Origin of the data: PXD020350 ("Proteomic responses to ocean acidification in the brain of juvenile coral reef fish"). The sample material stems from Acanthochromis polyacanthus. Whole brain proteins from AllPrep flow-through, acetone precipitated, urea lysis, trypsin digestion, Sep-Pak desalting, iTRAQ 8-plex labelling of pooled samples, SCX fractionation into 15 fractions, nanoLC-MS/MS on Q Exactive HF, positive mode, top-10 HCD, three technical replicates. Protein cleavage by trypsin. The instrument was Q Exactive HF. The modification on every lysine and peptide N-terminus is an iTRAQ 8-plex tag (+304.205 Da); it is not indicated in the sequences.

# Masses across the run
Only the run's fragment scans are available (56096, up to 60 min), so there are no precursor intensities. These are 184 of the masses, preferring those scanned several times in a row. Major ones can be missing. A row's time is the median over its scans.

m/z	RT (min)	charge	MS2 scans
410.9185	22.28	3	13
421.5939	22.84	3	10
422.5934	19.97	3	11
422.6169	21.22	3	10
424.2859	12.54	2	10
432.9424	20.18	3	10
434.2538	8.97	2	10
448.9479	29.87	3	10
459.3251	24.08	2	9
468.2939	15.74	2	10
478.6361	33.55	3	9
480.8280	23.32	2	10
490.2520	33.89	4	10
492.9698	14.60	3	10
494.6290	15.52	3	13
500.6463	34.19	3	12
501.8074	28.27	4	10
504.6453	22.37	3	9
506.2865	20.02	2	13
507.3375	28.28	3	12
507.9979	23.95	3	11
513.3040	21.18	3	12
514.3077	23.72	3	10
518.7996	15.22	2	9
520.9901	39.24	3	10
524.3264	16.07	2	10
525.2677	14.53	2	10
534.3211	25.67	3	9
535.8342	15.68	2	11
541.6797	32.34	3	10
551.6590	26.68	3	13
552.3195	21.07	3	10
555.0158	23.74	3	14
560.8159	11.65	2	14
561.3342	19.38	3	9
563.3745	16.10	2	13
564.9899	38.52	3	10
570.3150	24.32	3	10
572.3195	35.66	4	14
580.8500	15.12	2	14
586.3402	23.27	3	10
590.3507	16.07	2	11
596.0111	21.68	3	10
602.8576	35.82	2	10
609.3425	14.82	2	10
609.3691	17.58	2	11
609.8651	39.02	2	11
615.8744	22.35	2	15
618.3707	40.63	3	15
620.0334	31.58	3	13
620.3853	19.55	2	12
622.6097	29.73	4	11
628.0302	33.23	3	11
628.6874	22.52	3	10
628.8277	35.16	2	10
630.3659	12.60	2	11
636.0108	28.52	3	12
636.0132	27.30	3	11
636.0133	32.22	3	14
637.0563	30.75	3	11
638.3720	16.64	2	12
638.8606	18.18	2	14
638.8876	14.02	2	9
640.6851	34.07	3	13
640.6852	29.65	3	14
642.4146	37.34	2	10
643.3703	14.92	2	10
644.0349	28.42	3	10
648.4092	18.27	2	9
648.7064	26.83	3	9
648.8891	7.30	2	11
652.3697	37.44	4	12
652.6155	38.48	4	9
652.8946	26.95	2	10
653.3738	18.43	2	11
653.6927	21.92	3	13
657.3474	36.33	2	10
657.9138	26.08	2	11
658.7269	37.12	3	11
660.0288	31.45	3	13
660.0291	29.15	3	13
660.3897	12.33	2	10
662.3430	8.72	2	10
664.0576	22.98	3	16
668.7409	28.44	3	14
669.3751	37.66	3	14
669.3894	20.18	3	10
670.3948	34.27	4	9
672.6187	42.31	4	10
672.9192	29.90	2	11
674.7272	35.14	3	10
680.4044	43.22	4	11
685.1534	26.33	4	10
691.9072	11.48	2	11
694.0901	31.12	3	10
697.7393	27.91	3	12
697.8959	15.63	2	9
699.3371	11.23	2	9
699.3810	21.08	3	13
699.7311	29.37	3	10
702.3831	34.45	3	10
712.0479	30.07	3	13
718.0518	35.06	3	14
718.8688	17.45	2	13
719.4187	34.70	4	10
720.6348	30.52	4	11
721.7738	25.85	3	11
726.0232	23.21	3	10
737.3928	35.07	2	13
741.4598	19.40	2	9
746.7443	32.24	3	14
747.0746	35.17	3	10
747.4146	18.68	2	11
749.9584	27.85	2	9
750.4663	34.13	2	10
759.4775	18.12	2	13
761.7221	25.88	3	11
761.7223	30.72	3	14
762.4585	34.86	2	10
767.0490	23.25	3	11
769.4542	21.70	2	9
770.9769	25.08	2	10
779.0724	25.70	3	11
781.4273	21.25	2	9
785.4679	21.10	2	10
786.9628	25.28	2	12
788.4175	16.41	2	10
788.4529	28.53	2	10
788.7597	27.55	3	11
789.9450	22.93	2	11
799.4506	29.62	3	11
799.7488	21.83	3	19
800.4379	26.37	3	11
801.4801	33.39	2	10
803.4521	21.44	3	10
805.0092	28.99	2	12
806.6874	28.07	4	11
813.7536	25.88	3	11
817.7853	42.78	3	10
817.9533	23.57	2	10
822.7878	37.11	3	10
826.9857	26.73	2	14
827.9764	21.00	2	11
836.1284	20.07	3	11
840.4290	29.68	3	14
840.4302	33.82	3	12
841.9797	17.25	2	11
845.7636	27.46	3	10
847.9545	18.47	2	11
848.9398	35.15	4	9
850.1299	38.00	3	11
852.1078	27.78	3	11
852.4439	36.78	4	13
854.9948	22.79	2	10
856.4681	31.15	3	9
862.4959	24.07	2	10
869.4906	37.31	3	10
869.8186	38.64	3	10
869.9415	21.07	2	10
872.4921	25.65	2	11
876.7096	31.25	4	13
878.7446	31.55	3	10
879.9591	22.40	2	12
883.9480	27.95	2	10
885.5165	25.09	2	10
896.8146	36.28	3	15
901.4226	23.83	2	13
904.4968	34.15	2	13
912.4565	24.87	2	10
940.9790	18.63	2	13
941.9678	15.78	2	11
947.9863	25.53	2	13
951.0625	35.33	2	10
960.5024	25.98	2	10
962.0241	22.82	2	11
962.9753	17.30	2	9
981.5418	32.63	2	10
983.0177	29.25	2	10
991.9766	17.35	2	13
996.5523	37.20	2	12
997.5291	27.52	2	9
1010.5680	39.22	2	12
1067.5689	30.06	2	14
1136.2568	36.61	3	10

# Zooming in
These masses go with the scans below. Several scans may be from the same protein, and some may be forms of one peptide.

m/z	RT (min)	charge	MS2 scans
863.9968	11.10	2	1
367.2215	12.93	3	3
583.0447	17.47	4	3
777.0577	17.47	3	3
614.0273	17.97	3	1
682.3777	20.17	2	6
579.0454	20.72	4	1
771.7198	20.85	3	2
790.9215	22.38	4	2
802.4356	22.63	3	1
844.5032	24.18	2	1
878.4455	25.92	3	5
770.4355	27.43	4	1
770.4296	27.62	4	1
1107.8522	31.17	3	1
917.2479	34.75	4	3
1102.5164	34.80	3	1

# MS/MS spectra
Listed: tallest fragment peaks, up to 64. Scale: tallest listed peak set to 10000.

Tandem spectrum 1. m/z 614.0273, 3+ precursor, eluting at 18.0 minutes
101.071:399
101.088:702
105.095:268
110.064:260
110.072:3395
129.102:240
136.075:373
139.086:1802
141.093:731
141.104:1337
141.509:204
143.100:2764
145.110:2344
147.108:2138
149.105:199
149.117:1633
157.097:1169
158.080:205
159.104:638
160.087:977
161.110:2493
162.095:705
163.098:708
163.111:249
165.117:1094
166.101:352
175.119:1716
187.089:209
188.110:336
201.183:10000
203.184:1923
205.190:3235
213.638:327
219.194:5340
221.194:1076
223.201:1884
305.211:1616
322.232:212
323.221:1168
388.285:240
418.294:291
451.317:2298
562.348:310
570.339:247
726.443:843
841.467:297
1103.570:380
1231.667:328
Sequences that fit:
1. KFDDFQK [80%]
2. another sequence or form [20%]
From: Spectrin alpha chain, non-erythrocytic 1 (A0A3Q1EVZ1), if the peptide is right
Ion assignments: y1 (451.317), y3 (726.443), y4 (841.467), y6 (1103.570), y2-NH3 (562.348), imm. Q (101.071), tag ion (305.211)

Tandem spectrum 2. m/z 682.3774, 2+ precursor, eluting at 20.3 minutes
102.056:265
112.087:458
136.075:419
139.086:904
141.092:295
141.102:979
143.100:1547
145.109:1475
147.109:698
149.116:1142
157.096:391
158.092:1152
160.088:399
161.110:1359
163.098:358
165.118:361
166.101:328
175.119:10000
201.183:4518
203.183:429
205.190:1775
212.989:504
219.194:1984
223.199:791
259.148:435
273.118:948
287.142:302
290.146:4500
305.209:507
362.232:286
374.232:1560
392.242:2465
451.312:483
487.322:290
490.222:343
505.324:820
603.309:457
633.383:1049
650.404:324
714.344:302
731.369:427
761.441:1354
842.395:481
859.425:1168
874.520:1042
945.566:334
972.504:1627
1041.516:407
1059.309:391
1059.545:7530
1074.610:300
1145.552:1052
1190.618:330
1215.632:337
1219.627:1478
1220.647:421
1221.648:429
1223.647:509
Sequences that fit:
1. SLQQLAEDR [99%]
From: Spectrin alpha chain, non-erythrocytic 1 (A0A3Q1EVZ1)
Ion assignments: y1 (175.119), y2 (290.146), y4 (490.222), y5 (603.309), y6 (731.369), y7 (859.425), y8 (972.504), b1 (392.242), b2 (505.324), b3 (633.383), b4 (761.441), b5 (874.520), b6 (945.566), b7 (1074.610), y1-NH3 (158.092), y2-NH3 (273.118), y6-NH3 (714.344), y7-NH3 (842.395), b2-H2O (487.322), imm. E (102.056), imm. R-NH3 (112.087), tag ion (305.209)

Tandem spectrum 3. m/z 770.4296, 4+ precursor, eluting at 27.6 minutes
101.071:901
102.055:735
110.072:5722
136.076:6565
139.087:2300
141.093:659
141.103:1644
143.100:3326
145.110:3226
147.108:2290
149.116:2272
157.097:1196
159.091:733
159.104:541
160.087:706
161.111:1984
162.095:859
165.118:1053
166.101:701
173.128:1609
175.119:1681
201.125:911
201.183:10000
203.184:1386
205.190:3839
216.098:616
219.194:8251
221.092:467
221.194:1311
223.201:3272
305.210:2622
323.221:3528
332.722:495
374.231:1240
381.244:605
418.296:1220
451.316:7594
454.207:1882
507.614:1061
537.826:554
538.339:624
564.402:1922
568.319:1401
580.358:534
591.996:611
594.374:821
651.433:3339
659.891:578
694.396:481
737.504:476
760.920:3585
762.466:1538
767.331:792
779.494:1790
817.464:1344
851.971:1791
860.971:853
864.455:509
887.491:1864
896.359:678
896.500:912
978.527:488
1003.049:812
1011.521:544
Sequences that fit:
1. KHEALMSDLSAYGSSIQSLK isolated at M+1 [99%]
From: Spectrin alpha chain, non-erythrocytic 1 (A0A3Q1EVZ1)
Ion assignments: y1 (451.316), y2 (564.402), y3 (651.433), y4 (779.494), b1 (737.504), b4^2+ (537.826), b5^2+ (594.374), b6^2+ (659.891), b8^2+ (760.920), b8^3+ (507.614), b9^2+ (817.464), b10^2+ (860.971), b11^2+ (896.500), y4-NH3 (762.466), y4-H2O^2+ (381.244), b7-H2O^2+ (694.396), b10-H2O^2+ (851.971), b11-H2O^2+ (887.491), imm. Q (101.071), imm. E (102.055), imm. H (110.072), imm. Y (136.076), tag ion (305.210)

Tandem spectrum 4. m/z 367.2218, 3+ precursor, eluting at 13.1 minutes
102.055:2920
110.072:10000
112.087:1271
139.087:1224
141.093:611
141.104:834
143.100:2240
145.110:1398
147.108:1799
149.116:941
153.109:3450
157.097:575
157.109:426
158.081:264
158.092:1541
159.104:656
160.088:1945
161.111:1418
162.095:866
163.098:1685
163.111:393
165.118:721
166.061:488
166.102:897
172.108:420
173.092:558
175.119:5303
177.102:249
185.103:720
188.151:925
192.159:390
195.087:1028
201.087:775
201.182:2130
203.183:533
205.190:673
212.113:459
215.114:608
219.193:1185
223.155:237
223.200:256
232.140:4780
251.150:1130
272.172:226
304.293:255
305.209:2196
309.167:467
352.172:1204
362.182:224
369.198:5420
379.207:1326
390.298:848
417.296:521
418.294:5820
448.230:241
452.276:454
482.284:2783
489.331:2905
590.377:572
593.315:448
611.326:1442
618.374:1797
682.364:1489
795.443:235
Sequences that fit:
1. LAELHGR [99%]
From: Spectrin alpha chain, non-erythrocytic 1 (A0A3Q1EVZ1)
Ion assignments: y1 (175.119), y2 (232.140), y3 (369.198), y3^2+ (185.103), y4 (482.284), y5 (611.326), y6 (682.364), b1 (418.294), b2 (489.331), b3 (618.374), y1-H2O (157.109), y1-NH3 (158.092), y2-NH3 (215.114), y3-NH3 (352.172), y5-H2O (593.315), a1 (390.298), a3 (590.377), int. AE-CO (173.092), int. HG (195.087), int. AE (201.087), int. LH-CO (223.155), int. LH (251.150), imm. E (102.055), imm. H (110.072), imm. R-NH3 (112.087)

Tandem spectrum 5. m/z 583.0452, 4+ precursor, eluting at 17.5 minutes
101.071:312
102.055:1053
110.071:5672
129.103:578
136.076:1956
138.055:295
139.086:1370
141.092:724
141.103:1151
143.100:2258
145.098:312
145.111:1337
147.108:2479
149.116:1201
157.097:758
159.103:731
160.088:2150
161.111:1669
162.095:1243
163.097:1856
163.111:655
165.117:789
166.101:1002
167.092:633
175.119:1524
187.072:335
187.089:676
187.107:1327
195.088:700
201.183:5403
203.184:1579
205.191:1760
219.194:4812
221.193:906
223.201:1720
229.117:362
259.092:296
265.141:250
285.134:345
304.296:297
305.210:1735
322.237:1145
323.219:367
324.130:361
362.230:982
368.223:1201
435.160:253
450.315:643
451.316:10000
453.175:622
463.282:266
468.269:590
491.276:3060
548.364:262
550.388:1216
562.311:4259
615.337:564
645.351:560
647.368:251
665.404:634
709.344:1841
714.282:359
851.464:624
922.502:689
Sequences that fit:
1. GEAM(ox)VEEGHFAGEDVK [99%]
From: Spectrin alpha chain, non-erythrocytic 1 (A0A3Q1EVZ1)
Ion assignments: y1 (451.316), y2 (550.388), y3 (665.404), y5 (851.464), y6 (922.502), b1 (362.230), b2 (491.276), b3 (562.311), b4 (709.344), b4-CH4SO (645.351), a2 (463.282), int. EGH (324.130), imm. E (102.055), imm. H (110.071), tag ion (305.210)

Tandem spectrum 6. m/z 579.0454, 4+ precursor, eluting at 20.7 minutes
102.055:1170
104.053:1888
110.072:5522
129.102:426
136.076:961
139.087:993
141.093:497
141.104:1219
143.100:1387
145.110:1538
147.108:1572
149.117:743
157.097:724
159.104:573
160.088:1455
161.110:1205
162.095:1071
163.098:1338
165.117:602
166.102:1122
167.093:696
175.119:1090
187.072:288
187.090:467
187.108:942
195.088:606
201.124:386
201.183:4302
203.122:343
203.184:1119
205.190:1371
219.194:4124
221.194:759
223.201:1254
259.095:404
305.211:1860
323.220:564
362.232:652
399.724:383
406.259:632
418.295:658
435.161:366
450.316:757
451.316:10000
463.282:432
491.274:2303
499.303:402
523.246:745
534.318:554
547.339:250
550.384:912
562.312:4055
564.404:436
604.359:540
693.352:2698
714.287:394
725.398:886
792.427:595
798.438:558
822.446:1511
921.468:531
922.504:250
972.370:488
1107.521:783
Compared with scan 5, the neutral mass is about 16.00 Da lighter. Shared peaks include that scan's b1, b2, b3, y1, y2 and y6. Moved by the same mass: that scan's b4 to 693.352.
Sequences that fit:
1. GEAMVEEGHFAGEDVK [99%]
From: Spectrin alpha chain, non-erythrocytic 1 (A0A3Q1EVZ1)
Ion assignments: y1 (451.316), y2 (550.384), y6 (922.504), b1 (362.232), b2 (491.274), b3 (562.312), b4 (693.352), b5 (792.427), b6 (921.468), b8 (1107.521), a2 (463.282), a3 (534.318), imm. E (102.055), imm. M (104.053), imm. H (110.072), tag ion (305.211)

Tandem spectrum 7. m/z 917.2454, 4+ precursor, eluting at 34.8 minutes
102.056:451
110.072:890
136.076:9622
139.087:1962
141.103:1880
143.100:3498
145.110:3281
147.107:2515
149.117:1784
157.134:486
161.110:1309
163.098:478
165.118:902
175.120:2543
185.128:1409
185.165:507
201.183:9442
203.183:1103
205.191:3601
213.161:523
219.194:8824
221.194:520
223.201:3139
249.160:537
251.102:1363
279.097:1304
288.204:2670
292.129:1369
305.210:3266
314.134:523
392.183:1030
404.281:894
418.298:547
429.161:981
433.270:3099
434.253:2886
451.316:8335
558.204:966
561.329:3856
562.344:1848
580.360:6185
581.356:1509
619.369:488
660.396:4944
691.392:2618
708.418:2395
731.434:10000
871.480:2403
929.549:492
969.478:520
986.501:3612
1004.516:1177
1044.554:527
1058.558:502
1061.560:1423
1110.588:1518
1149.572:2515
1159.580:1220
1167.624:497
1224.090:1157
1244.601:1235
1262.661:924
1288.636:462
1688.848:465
Sequences that fit:
1. QQVAPTDDETGKELVLALYDYQEK [99%]
From: Spectrin alpha chain, non-erythrocytic 1 (A0A3Q1EVZ1)
Ion assignments: y1 (451.316), y2 (580.360), y3 (708.418), y4 (871.480), y5 (986.501), y6 (1149.572), y7 (1262.661), b1 (433.270), b2 (561.329), b3 (660.396), b4 (731.434), b7 (1044.554), b8 (1159.580), b9 (1288.636), b13^2+ (1004.516), b15^2+ (1110.588), y2-H2O (562.344), y3-NH3 (691.392), y5-NH3 (969.478), int. LA-CO (157.134), int. LA (185.128), int. LV-CO (185.165), int. LV (213.161), int. YD-CO (251.102), int. YD (279.097), int. YQ (292.129), int. PTD (314.134), int. LYD (392.183), int. PTDD (429.161), int. PTDDE (558.204), int. GKE (619.369), imm. E (102.056), imm. Y (136.076), tag ion (305.210)

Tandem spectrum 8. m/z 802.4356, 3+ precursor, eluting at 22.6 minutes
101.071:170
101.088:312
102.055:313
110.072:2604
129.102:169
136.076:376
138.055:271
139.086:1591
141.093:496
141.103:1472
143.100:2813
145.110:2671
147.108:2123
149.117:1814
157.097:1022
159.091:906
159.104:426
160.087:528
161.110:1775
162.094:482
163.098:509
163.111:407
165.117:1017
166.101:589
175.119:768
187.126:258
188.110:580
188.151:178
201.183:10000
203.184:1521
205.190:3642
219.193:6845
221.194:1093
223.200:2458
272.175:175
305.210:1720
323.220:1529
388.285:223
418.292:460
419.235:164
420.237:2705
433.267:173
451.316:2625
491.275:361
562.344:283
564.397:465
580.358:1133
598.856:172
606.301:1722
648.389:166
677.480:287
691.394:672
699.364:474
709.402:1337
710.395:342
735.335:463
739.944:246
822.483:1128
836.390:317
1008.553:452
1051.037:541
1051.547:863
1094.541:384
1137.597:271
Sequences that fit:
1. DADETKEWIEEK [99%]
From: Spectrin alpha chain, non-erythrocytic 1 (A0A3Q1EVZ1)
Ion assignments: y1 (451.316), y2 (580.358), y3 (709.402), y4 (822.483), y5 (1008.553), y6 (1137.597), b1 (420.237), b2 (491.275), b3 (606.301), b4 (735.335), b5 (836.390), b7^2+ (699.364), y2-H2O (562.344), y3-H2O (691.394), imm. E (102.055), imm. W (159.091), tag ion (305.210)

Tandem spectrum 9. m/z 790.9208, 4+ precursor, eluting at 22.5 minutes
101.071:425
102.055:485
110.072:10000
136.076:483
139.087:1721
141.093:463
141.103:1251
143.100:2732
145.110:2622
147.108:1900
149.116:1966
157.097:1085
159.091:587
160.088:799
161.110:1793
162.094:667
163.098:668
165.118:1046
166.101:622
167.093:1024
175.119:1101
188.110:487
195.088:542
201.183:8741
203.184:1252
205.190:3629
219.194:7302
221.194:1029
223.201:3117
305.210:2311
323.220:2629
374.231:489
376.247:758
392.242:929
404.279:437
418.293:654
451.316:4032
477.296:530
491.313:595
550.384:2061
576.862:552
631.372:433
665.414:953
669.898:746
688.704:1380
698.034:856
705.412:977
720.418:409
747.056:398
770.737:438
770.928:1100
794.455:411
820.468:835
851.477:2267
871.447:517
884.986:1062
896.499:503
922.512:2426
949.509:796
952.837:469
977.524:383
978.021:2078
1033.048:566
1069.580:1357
Compared with scan 6, the neutral mass is about 847.50 Da heavier. The peaks in common include scan 6's y1, y2 and y6.
Sequences that fit:
1. SVTQKGEAMVEEGHFAGEDVK [99%]
From: Spectrin alpha chain, non-erythrocytic 1 (A0A3Q1EVZ1)
Ion assignments: y1 (451.316), y2 (550.384), y3 (665.414), y4 (794.455), y5 (851.477), y6 (922.512), y7 (1069.580), b1 (392.242), b2 (491.313), b4 (720.418), b5^2+ (576.862), b7^2+ (669.898), b8^2+ (705.412), b9^2+ (770.928), b10^2+ (820.468), b11^2+ (884.986), b12^2+ (949.509), b13^2+ (978.021), b14^3+ (698.034), b15^3+ (747.056), b16^3+ (770.737), imm. Q (101.071), imm. E (102.055), imm. H (110.072), tag ion (305.210)

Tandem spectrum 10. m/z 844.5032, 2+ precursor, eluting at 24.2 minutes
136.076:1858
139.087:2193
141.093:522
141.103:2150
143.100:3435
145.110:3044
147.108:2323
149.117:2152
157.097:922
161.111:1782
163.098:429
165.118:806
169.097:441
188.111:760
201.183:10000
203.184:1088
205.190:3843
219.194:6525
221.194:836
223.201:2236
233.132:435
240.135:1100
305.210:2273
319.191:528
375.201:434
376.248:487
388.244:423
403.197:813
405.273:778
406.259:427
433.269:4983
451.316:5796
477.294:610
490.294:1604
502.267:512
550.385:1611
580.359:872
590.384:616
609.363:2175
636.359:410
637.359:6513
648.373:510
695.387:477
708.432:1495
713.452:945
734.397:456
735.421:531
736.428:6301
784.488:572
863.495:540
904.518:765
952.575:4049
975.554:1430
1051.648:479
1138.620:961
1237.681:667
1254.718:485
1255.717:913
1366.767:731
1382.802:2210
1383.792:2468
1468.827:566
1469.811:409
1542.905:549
Sequences that fit:
1. QGFVPAAYVK [99%]
From: Spectrin alpha chain, non-erythrocytic 1 (A0A3Q1EVZ1)
Ion assignments: y1 (451.316), y2 (550.385), y3 (713.452), y4 (784.488), y6 (952.575), y7 (1051.648), y9 (1255.717), b1 (433.269), b2 (490.294), b3 (637.359), b4 (736.428), b6 (904.518), b7 (975.554), b8 (1138.620), b9 (1237.681), a1 (405.273), a3 (609.363), a4 (708.432), int. PAA (240.135), int. PAAY (403.197), int. PAAYV (502.267), imm. Y (136.076), tag ion (305.210)

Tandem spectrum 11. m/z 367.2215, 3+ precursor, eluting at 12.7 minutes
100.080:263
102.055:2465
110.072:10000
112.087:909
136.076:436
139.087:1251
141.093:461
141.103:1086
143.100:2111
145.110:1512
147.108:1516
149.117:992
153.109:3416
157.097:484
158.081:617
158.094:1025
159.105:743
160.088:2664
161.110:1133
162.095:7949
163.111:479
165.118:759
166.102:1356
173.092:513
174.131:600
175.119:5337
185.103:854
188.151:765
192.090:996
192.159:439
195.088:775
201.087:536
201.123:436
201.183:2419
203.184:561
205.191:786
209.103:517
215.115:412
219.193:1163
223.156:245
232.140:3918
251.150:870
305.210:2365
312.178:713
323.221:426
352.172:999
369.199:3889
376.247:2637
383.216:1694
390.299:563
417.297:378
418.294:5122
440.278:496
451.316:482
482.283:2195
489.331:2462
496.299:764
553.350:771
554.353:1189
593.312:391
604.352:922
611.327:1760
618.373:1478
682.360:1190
The same precursor as scan 4 and at about the same time. Shared peaks include that scan's b3, y1, y2, y3, y3^2+, y4, y5 and y6.
Sequences that fit:
1. LAELHGR [99%]
From: Spectrin alpha chain, non-erythrocytic 1 (A0A3Q1EVZ1)
Ion assignments: y1 (175.119), y2 (232.140), y3 (369.199), y3^2+ (185.103), y4 (482.283), y5 (611.327), y6 (682.360), b1 (418.294), b2 (489.331), b3 (618.373), y1-NH3 (158.094), y2-NH3 (215.115), y3-NH3 (352.172), y5-H2O (593.312), a1 (390.299), int. AE-CO (173.092), int. HG (195.088), int. AE (201.087), int. LH-CO (223.156), int. LH (251.150), imm. E (102.055), imm. H (110.072), imm. R-NH3 (112.087), tag ion (305.210)

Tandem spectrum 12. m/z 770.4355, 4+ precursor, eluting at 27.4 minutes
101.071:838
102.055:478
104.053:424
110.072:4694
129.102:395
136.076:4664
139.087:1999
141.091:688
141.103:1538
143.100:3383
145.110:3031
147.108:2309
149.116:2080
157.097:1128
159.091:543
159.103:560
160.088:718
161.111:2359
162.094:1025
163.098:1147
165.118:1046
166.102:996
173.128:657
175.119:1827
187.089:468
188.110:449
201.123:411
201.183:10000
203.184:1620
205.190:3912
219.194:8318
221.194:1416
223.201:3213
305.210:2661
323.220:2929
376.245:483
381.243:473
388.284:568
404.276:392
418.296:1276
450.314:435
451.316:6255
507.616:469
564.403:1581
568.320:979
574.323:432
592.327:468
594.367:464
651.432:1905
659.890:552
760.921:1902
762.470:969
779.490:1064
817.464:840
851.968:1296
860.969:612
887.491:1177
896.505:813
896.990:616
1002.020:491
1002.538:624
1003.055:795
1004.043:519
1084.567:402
Sequences that fit:
1. KHEALMSDLSAYGSSIQSLK isolated at M+1 [99%]
From: Spectrin alpha chain, non-erythrocytic 1 (A0A3Q1EVZ1)
Ion assignments: y1 (451.316), y2 (564.403), y3 (651.432), y4 (779.490), y16^2+ (1002.538), b5^2+ (594.367), b6^2+ (659.890), b8^2+ (760.921), b8^3+ (507.616), b9^2+ (817.464), b10^2+ (860.969), b10^3+ (574.323), b11^2+ (896.505), y4-NH3 (762.470), y4-H2O^2+ (381.243), b10-H2O^2+ (851.968), b11-H2O^2+ (887.491), b15-H2O^2+ (1084.567), imm. Q (101.071), imm. E (102.055), imm. M (104.053), imm. H (110.072), imm. Y (136.076), tag ion (305.210)

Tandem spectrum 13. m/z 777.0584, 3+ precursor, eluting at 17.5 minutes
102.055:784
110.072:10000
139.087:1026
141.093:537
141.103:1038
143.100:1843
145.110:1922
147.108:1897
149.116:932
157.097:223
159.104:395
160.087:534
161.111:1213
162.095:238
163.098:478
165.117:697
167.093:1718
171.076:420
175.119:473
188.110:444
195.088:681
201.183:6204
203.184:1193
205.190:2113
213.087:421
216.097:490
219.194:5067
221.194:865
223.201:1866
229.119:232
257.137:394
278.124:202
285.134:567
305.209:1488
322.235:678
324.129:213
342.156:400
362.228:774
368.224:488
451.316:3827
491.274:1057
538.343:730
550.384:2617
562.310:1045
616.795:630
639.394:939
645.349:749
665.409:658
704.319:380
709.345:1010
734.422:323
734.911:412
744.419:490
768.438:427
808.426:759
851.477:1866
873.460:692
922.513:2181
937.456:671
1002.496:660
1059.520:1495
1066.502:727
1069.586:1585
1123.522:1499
Same neutral mass as scan 5, in a different charge state and at about the same time. Recurring here: scan 5's b2, b3, b4, y1, y2, y3, y5 and y6.
Sequences that fit:
1. GEAM(ox)VEEGHFAGEDVK [99%]
From: Spectrin alpha chain, non-erythrocytic 1 (A0A3Q1EVZ1)
Ion assignments: y1 (451.316), y2 (550.384), y3 (665.409), y5 (851.477), y6 (922.513), y7 (1069.586), b1 (362.228), b2 (491.274), b3 (562.310), b4 (709.345), b5 (808.426), b6 (937.456), b7 (1066.502), b8 (1123.522), b10^2+ (704.319), b4-CH4SO (645.349), b5-CH4SO (744.419), b6-CH4SO (873.460), b7-CH4SO (1002.496), b8-CH4SO (1059.520), int. EGH (324.129), int. GHF (342.156), imm. E (102.055), imm. H (110.072), tag ion (305.209)

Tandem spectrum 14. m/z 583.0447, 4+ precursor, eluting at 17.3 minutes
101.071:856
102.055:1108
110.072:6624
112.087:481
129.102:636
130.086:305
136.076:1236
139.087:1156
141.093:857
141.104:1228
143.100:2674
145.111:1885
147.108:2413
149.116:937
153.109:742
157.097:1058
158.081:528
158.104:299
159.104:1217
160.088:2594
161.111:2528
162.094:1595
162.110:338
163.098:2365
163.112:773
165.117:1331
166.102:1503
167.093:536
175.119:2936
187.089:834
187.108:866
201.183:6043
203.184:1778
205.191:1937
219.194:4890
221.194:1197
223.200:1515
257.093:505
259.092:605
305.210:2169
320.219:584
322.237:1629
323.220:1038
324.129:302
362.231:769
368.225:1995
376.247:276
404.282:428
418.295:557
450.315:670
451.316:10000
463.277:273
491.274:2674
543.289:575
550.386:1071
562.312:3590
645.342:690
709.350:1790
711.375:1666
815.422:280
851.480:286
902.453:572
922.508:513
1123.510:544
The same precursor as scan 5 and at about the same time. Recurring here: that scan's b1, b2, b3, b4, y1, y2, y5 and y6.
Sequences that fit:
1. GEAM(ox)VEEGHFAGEDVK [99%]
From: Spectrin alpha chain, non-erythrocytic 1 (A0A3Q1EVZ1)
Ion assignments: y1 (451.316), y2 (550.386), y5 (851.480), y6 (922.508), b1 (362.231), b2 (491.274), b3 (562.312), b4 (709.350), b8 (1123.510), a2 (463.277), int. EGH (324.129), imm. E (102.055), imm. H (110.072), tag ion (305.210)
Apparently also in the isolation window: SFFESHPAPAAER/3 at m/z 583.97, with y1 (175.119), y5 (543.289), y7 (711.375), b4 (815.422), b5 (902.453)

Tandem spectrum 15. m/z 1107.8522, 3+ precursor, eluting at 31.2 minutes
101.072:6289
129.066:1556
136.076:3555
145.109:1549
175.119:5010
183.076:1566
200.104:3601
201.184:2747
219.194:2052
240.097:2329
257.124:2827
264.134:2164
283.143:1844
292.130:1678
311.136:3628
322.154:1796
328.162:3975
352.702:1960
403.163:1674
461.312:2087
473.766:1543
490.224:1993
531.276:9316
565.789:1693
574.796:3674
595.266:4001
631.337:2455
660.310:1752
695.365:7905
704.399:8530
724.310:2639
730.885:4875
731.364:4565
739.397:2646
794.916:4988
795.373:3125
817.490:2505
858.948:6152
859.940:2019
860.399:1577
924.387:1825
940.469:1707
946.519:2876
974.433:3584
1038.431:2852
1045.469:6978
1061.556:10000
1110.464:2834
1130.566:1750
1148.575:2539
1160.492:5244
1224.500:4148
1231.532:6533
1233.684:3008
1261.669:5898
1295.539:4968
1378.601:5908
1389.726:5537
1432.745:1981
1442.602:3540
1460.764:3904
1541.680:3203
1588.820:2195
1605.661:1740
Sequences that fit:
1. RQDLEDSLQAQQYFADANEAESWM(ox)R [99%]
From: Spectrin alpha chain, non-erythrocytic 1 (A0A3Q1EVZ1)
Ion assignments: y1 (175.119), y2 (322.154), y4 (595.266), y5 (724.310), y7 (924.387), y8 (1038.431), y10 (1224.500), y11 (1295.539), y12 (1442.602), y13 (1605.661), b1 (461.312), b3 (704.399), b3^2+ (352.702), b4 (817.490), b5 (946.519), b5^2+ (473.766), b6 (1061.556), b6^2+ (531.276), b7 (1148.575), b7^2+ (574.796), b8 (1261.669), b8^2+ (631.337), b9 (1389.726), b9^2+ (695.365), b10 (1460.764), b10^2+ (730.885), b11 (1588.820), b11^2+ (794.916), b12^2+ (858.948), b13^2+ (940.469), y3-H2O (490.224), y5-CH4SO (660.310), y8-CH4SO (974.433), y9-CH4SO (1045.469), y10-CH4SO (1160.492), y11-CH4SO (1231.532), y12-CH4SO (1378.601), b7-H2O (1130.566), b7-H2O^2+ (565.789), int. QA (200.104), int. QQ (257.124), int. QY-CO (264.134), int. YF-CO (283.143), int. QY (292.130), int. YF (311.136), int. QAQ (328.162), int. ESW (403.163), imm. Q (101.072), imm. Y (136.076)

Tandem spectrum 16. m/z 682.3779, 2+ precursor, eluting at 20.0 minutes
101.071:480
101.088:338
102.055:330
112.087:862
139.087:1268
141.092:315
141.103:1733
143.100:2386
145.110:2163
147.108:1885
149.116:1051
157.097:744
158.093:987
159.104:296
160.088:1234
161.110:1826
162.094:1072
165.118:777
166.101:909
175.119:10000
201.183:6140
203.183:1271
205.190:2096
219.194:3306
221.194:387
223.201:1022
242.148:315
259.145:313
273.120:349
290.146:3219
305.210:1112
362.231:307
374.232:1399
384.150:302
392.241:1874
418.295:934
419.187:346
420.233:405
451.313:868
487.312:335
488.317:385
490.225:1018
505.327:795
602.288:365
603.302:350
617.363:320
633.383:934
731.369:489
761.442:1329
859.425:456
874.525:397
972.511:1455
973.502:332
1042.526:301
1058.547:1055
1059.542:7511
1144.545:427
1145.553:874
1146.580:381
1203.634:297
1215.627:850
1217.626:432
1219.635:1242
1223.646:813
Same precursor as scan 2 and at about the same time. The peaks in common include scan 2's b5, y1, y2, y4, y5, y6, y7 and y8.
Sequences that fit:
1. SLQQLAEDR [99%]
From: Spectrin alpha chain, non-erythrocytic 1 (A0A3Q1EVZ1)
Ion assignments: y1 (175.119), y2 (290.146), y3 (419.187), y4 (490.225), y5 (603.302), y6 (731.369), y7 (859.425), y8 (972.511), b1 (392.241), b2 (505.327), b3 (633.383), b4 (761.442), b5 (874.525), y1-NH3 (158.093), y2-NH3 (273.120), b2-H2O (487.312), imm. Q (101.071), imm. E (102.055), imm. R-NH3 (112.087), tag ion (305.210)

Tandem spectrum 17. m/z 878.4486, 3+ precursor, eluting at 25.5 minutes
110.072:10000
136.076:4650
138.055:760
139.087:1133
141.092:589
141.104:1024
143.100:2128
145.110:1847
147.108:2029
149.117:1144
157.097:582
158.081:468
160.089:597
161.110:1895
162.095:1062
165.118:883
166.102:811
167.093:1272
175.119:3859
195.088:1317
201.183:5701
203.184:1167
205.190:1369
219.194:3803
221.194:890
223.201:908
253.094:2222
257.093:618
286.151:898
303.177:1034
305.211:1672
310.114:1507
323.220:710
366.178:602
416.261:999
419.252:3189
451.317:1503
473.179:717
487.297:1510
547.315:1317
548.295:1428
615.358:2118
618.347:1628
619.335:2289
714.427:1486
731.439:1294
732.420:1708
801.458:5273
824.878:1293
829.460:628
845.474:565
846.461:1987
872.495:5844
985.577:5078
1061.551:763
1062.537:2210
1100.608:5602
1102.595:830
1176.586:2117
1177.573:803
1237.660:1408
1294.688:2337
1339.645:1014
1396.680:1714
Sequences that fit:
1. NQALN(deam)TDNYGHDLASVQALQR [80%]
2. NQALNTDN(deam)YGHDLASVQALQR [15%]
Localization is not certain.
From: Spectrin alpha chain, non-erythrocytic 1 (A0A3Q1EVZ1)
Ion assignments (best match): y1 (175.119), y2 (303.177), y3 (416.261), y4 (487.297), y5 (615.358), y6 (714.427), y7 (801.458), y8 (872.495), y9 (985.577), y10 (1100.608), y11 (1237.660), y11^2+ (619.335), y12 (1294.688), b1 (419.252), b2 (547.315), b3 (618.347), b4 (731.439), b5 (846.461), b7 (1062.537), b8 (1176.586), b9 (1339.645), b12^2+ (824.878), y2-NH3 (286.151), int. GH-CO (167.093), int. GH (195.088), int. HD (253.094), int. GHD (310.114), int. HDL (366.178), int. YGHD (473.179), imm. H (110.072), imm. Y (136.076), tag ion (305.211)

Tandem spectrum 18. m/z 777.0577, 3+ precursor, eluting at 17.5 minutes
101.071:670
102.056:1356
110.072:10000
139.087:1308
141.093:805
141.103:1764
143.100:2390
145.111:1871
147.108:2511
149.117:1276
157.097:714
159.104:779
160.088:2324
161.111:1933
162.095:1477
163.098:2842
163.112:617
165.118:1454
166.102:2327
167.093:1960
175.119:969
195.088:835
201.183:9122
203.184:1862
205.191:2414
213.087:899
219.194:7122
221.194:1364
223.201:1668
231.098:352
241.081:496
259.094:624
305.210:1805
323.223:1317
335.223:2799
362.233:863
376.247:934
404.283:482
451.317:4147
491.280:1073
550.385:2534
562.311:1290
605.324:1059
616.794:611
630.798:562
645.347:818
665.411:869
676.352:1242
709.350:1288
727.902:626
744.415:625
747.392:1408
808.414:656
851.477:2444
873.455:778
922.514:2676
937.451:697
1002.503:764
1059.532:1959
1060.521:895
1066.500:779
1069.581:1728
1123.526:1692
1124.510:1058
Same neutral mass as scan 5, at another charge and at about the same time. Shared peaks include scan 5's b2, b3, b4, y1, y2, y3, y5 and y6.
Sequences that fit:
1. GEAM(ox)VEEGHFAGEDVK [99%]
From: Spectrin alpha chain, non-erythrocytic 1 (A0A3Q1EVZ1)
Ion assignments: y1 (451.317), y2 (550.385), y3 (665.411), y5 (851.477), y6 (922.514), y7 (1069.581), b1 (362.233), b2 (491.280), b3 (562.311), b4 (709.350), b5 (808.414), b6 (937.451), b7 (1066.500), b8 (1123.526), b9^2+ (630.798), b4-CH4SO (645.347), b5-CH4SO (744.415), b6-CH4SO (873.455), b7-CH4SO (1002.503), imm. E (102.056), imm. H (110.072), tag ion (305.210)

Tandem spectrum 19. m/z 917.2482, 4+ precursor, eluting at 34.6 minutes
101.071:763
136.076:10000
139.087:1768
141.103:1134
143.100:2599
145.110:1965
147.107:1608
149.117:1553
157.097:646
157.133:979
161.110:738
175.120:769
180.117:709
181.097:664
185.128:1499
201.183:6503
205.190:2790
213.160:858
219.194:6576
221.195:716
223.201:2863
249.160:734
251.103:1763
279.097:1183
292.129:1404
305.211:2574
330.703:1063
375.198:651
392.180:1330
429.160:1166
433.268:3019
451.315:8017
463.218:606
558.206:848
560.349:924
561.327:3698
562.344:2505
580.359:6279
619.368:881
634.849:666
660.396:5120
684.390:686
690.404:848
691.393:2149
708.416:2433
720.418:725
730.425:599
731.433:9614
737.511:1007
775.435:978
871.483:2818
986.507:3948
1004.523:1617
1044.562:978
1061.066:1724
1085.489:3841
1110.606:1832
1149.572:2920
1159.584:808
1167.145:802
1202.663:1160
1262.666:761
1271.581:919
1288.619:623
Same precursor as scan 7 and at about the same time. Recurring here: that scan's b15^2+, y1, y2, y3, y4, y5, y6 and y7.
Sequences that fit:
1. QQVAPTDDETGKELVLALYDYQEK [99%]
From: Spectrin alpha chain, non-erythrocytic 1 (A0A3Q1EVZ1)
Ion assignments: y1 (451.315), y2 (580.359), y3 (708.416), y4 (871.483), y5 (986.507), y6 (1149.572), y7 (1262.666), b1 (433.268), b2 (561.327), b3 (660.396), b4 (731.433), b7 (1044.562), b8 (1159.584), b9 (1288.619), b13^2+ (1004.523), b14^2+ (1061.066), b15^2+ (1110.606), b16^2+ (1167.145), b17^2+ (1202.663), y2-H2O (562.344), y3-H2O (690.404), y3-NH3 (691.393), int. LA-CO (157.133), int. LA (185.128), int. LV (213.160), int. YD-CO (251.103), int. YD (279.097), int. YQ (292.129), int. LYD (392.180), int. PTDD (429.160), int. ALYD (463.218), int. PTDDE (558.206), int. GKE (619.368), int. ETGK (720.418), imm. Q (101.071), imm. Y (136.076), tag ion (305.211)

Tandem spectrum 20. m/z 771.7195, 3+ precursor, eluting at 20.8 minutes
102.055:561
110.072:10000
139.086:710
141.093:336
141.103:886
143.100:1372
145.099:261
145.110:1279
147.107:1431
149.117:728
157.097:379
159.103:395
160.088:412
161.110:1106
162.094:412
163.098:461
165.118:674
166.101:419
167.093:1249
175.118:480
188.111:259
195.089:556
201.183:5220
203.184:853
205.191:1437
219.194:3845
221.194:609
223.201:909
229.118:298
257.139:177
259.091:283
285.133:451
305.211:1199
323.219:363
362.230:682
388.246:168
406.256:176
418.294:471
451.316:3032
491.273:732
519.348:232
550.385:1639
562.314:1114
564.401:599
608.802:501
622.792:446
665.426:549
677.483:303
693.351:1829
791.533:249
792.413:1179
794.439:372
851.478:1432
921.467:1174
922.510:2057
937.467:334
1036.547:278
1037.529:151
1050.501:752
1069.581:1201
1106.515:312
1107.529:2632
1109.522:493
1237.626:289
The same neutral mass as scan 6, in a different charge state and at about the same time. The peaks in common include scan 6's b3, b4, b5, b6, b8, y1, y2 and y6.
Sequences that fit:
1. GEAMVEEGHFAGEDVK [90%]
From: Spectrin alpha chain, non-erythrocytic 1 (A0A3Q1EVZ1)
Ion assignments: y1 (451.316), y2 (550.385), y4 (794.439), y5 (851.478), y6 (922.510), y7 (1069.581), b1 (362.230), b2 (491.273), b3 (562.314), b4 (693.351), b5 (792.413), b6 (921.467), b7 (1050.501), b8 (1107.529), b9^2+ (622.792), int. VE (229.118), int. HF-CO (257.139), int. EE (259.091), int. HF (285.133), imm. E (102.055), imm. H (110.072), tag ion (305.211)

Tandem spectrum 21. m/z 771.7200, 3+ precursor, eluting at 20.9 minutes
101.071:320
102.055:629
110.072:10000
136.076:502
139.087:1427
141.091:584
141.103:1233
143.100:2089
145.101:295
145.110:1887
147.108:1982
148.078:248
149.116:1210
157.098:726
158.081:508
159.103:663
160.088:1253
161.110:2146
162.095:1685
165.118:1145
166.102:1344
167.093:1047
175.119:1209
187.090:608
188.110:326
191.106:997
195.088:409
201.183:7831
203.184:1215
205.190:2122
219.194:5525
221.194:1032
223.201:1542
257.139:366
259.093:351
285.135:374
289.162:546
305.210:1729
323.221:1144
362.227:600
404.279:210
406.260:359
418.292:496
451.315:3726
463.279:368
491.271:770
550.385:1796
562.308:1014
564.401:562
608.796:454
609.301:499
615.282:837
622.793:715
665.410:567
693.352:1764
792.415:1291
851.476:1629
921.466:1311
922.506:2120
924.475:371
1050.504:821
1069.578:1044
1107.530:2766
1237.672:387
The same precursor as scan 20 and at about the same time. Recurring here: that scan's b7, b8, b9^2+, y1, y2, y5, y6 and y7.
Sequences that fit:
1. GEAMVEEGHFAGEDVK [90%]
From: Spectrin alpha chain, non-erythrocytic 1 (A0A3Q1EVZ1)
Ion assignments: y1 (451.315), y2 (550.385), y3 (665.410), y5 (851.476), y6 (922.506), y7 (1069.578), b1 (362.227), b2 (491.271), b3 (562.308), b4 (693.352), b5 (792.415), b6 (921.466), b7 (1050.504), b8 (1107.530), b9^2+ (622.793), a2 (463.279), imm. E (102.055), imm. H (110.072), tag ion (305.210)

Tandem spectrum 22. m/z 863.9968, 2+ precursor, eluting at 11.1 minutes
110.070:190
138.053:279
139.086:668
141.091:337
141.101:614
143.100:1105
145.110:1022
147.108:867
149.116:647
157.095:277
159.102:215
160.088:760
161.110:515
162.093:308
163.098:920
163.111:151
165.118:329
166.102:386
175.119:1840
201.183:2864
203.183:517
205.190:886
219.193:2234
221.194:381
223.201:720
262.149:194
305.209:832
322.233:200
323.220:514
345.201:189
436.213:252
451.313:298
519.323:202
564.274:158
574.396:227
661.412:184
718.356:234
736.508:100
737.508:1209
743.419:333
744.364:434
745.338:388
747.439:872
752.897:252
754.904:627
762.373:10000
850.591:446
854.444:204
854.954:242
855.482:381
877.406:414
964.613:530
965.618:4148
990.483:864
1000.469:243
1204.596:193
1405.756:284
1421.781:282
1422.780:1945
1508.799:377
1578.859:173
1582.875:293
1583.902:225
Sequences that fit:
1. KLDPTQSSSR [99%]
From: Spectrin alpha chain, non-erythrocytic 1 (A0A3Q1EVZ1)
Ion assignments: y1 (175.119), y2 (262.149), y4 (436.213), y5 (564.274), y7 (762.373), y8 (877.406), y9 (990.483), b1 (737.508), b2 (850.591), b3 (965.618), y7-H2O (744.364), y7-NH3 (745.338), p-NH3^2+ (855.482), tag ion (305.209)

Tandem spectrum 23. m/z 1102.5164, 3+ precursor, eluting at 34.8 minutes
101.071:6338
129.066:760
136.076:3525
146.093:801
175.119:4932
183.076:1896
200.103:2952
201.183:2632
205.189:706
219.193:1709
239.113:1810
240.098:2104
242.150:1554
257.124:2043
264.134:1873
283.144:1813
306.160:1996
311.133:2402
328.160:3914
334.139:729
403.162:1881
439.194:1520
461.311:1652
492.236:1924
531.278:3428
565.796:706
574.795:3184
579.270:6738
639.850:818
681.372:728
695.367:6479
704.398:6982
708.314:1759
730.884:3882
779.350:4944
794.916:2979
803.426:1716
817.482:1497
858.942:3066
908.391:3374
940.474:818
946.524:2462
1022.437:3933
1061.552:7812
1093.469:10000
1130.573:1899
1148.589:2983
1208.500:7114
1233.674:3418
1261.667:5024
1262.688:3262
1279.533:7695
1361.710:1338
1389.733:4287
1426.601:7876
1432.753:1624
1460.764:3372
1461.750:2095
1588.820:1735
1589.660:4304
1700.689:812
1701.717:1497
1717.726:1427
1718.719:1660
Compared with scan 15, the neutral mass is about 16.01 Da lighter. Recurring here: that scan's b9^2+, b10, b10^2+, b11, b11^2+, b12^2+, b13^2+ and y1. Moved by the same mass: scan 15's y4 to 579.270, y5 to 708.314, y7 to 908.391, y8 to 1022.437, y10 to 1208.500.
Sequences that fit:
1. RQDLEDSLQAQQYFADANEAESWMR [99%]
From: Spectrin alpha chain, non-erythrocytic 1 (A0A3Q1EVZ1)
Ion assignments: y1 (175.119), y2 (306.160), y3 (492.236), y4 (579.270), y5 (708.314), y6 (779.350), y7 (908.391), y8 (1022.437), y9 (1093.469), y10 (1208.500), y11 (1279.533), y12 (1426.601), y13 (1589.660), y14 (1717.726), b1 (461.311), b3 (704.398), b4 (817.482), b5 (946.524), b6 (1061.552), b6^2+ (531.278), b7 (1148.589), b7^2+ (574.795), b8 (1261.667), b9 (1389.733), b9^2+ (695.367), b10 (1460.764), b10^2+ (730.884), b11 (1588.820), b11^2+ (794.916), b12^2+ (858.942), b13^2+ (940.474), y14-NH3 (1700.689), b7-H2O (1130.573), b7-H2O^2+ (565.796), a8 (1233.674), int. QA (200.103), int. LQ (242.150), int. QQ (257.124), int. QAQ (328.160), int. FAD (334.139), int. ESW (403.162), int. QYF (439.194), imm. Q (101.071), imm. Y (136.076), y14 13C (1718.719)

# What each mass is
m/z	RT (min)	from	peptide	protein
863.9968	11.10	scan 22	KLDPTQSSSR	Spectrin alpha chain, non-erythrocytic 1 (A0A3Q1EVZ1)
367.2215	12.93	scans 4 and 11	LAELHGR	Spectrin alpha chain, non-erythrocytic 1 (A0A3Q1EVZ1)
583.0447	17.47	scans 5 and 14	GEAM(ox)VEEGHFAGEDVK	Spectrin alpha chain, non-erythrocytic 1 (A0A3Q1EVZ1)
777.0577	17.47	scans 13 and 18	GEAM(ox)VEEGHFAGEDVK	Spectrin alpha chain, non-erythrocytic 1 (A0A3Q1EVZ1)
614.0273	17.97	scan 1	KFDDFQK (uncertain)	Spectrin alpha chain, non-erythrocytic 1 (A0A3Q1EVZ1), if the peptide is right
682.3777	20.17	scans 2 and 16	SLQQLAEDR	Spectrin alpha chain, non-erythrocytic 1 (A0A3Q1EVZ1)
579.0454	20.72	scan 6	GEAMVEEGHFAGEDVK	Spectrin alpha chain, non-erythrocytic 1 (A0A3Q1EVZ1)
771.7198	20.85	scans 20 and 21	GEAMVEEGHFAGEDVK	Spectrin alpha chain, non-erythrocytic 1 (A0A3Q1EVZ1)
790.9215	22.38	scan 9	SVTQKGEAMVEEGHFAGEDVK	Spectrin alpha chain, non-erythrocytic 1 (A0A3Q1EVZ1)
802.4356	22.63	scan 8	DADETKEWIEEK	Spectrin alpha chain, non-erythrocytic 1 (A0A3Q1EVZ1)
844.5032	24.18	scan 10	QGFVPAAYVK	Spectrin alpha chain, non-erythrocytic 1 (A0A3Q1EVZ1)
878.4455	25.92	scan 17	NQALN(deam)TDNYGHDLASVQALQR (site uncertain)	Spectrin alpha chain, non-erythrocytic 1 (A0A3Q1EVZ1)
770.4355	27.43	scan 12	KHEALMSDLSAYGSSIQSLK isolated at M+1	Spectrin alpha chain, non-erythrocytic 1 (A0A3Q1EVZ1)
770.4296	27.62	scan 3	KHEALMSDLSAYGSSIQSLK isolated at M+1	Spectrin alpha chain, non-erythrocytic 1 (A0A3Q1EVZ1)
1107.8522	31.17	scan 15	RQDLEDSLQAQQYFADANEAESWM(ox)R	Spectrin alpha chain, non-erythrocytic 1 (A0A3Q1EVZ1)
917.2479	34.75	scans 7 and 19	QQVAPTDDETGKELVLALYDYQEK	Spectrin alpha chain, non-erythrocytic 1 (A0A3Q1EVZ1)
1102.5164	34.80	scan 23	RQDLEDSLQAQQYFADANEAESWMR	Spectrin alpha chain, non-erythrocytic 1 (A0A3Q1EVZ1)

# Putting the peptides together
- Scans 2, 3, 4, 5, 6, 7, 8, 9, 10, 11, 12, 13, 14, 15, 16, 17, 18, 19, 20, 21, 22 and 23: 11 peptides of Spectrin alpha chain, non-erythrocytic 1 (A0A3Q1EVZ1). These scans cover residues 768-788, 791-797, 809-833, 857-876, 884-907, 939-958, 1099-1107 and 1123-1155 of its 2348 residues. Scan 1 may belong here too.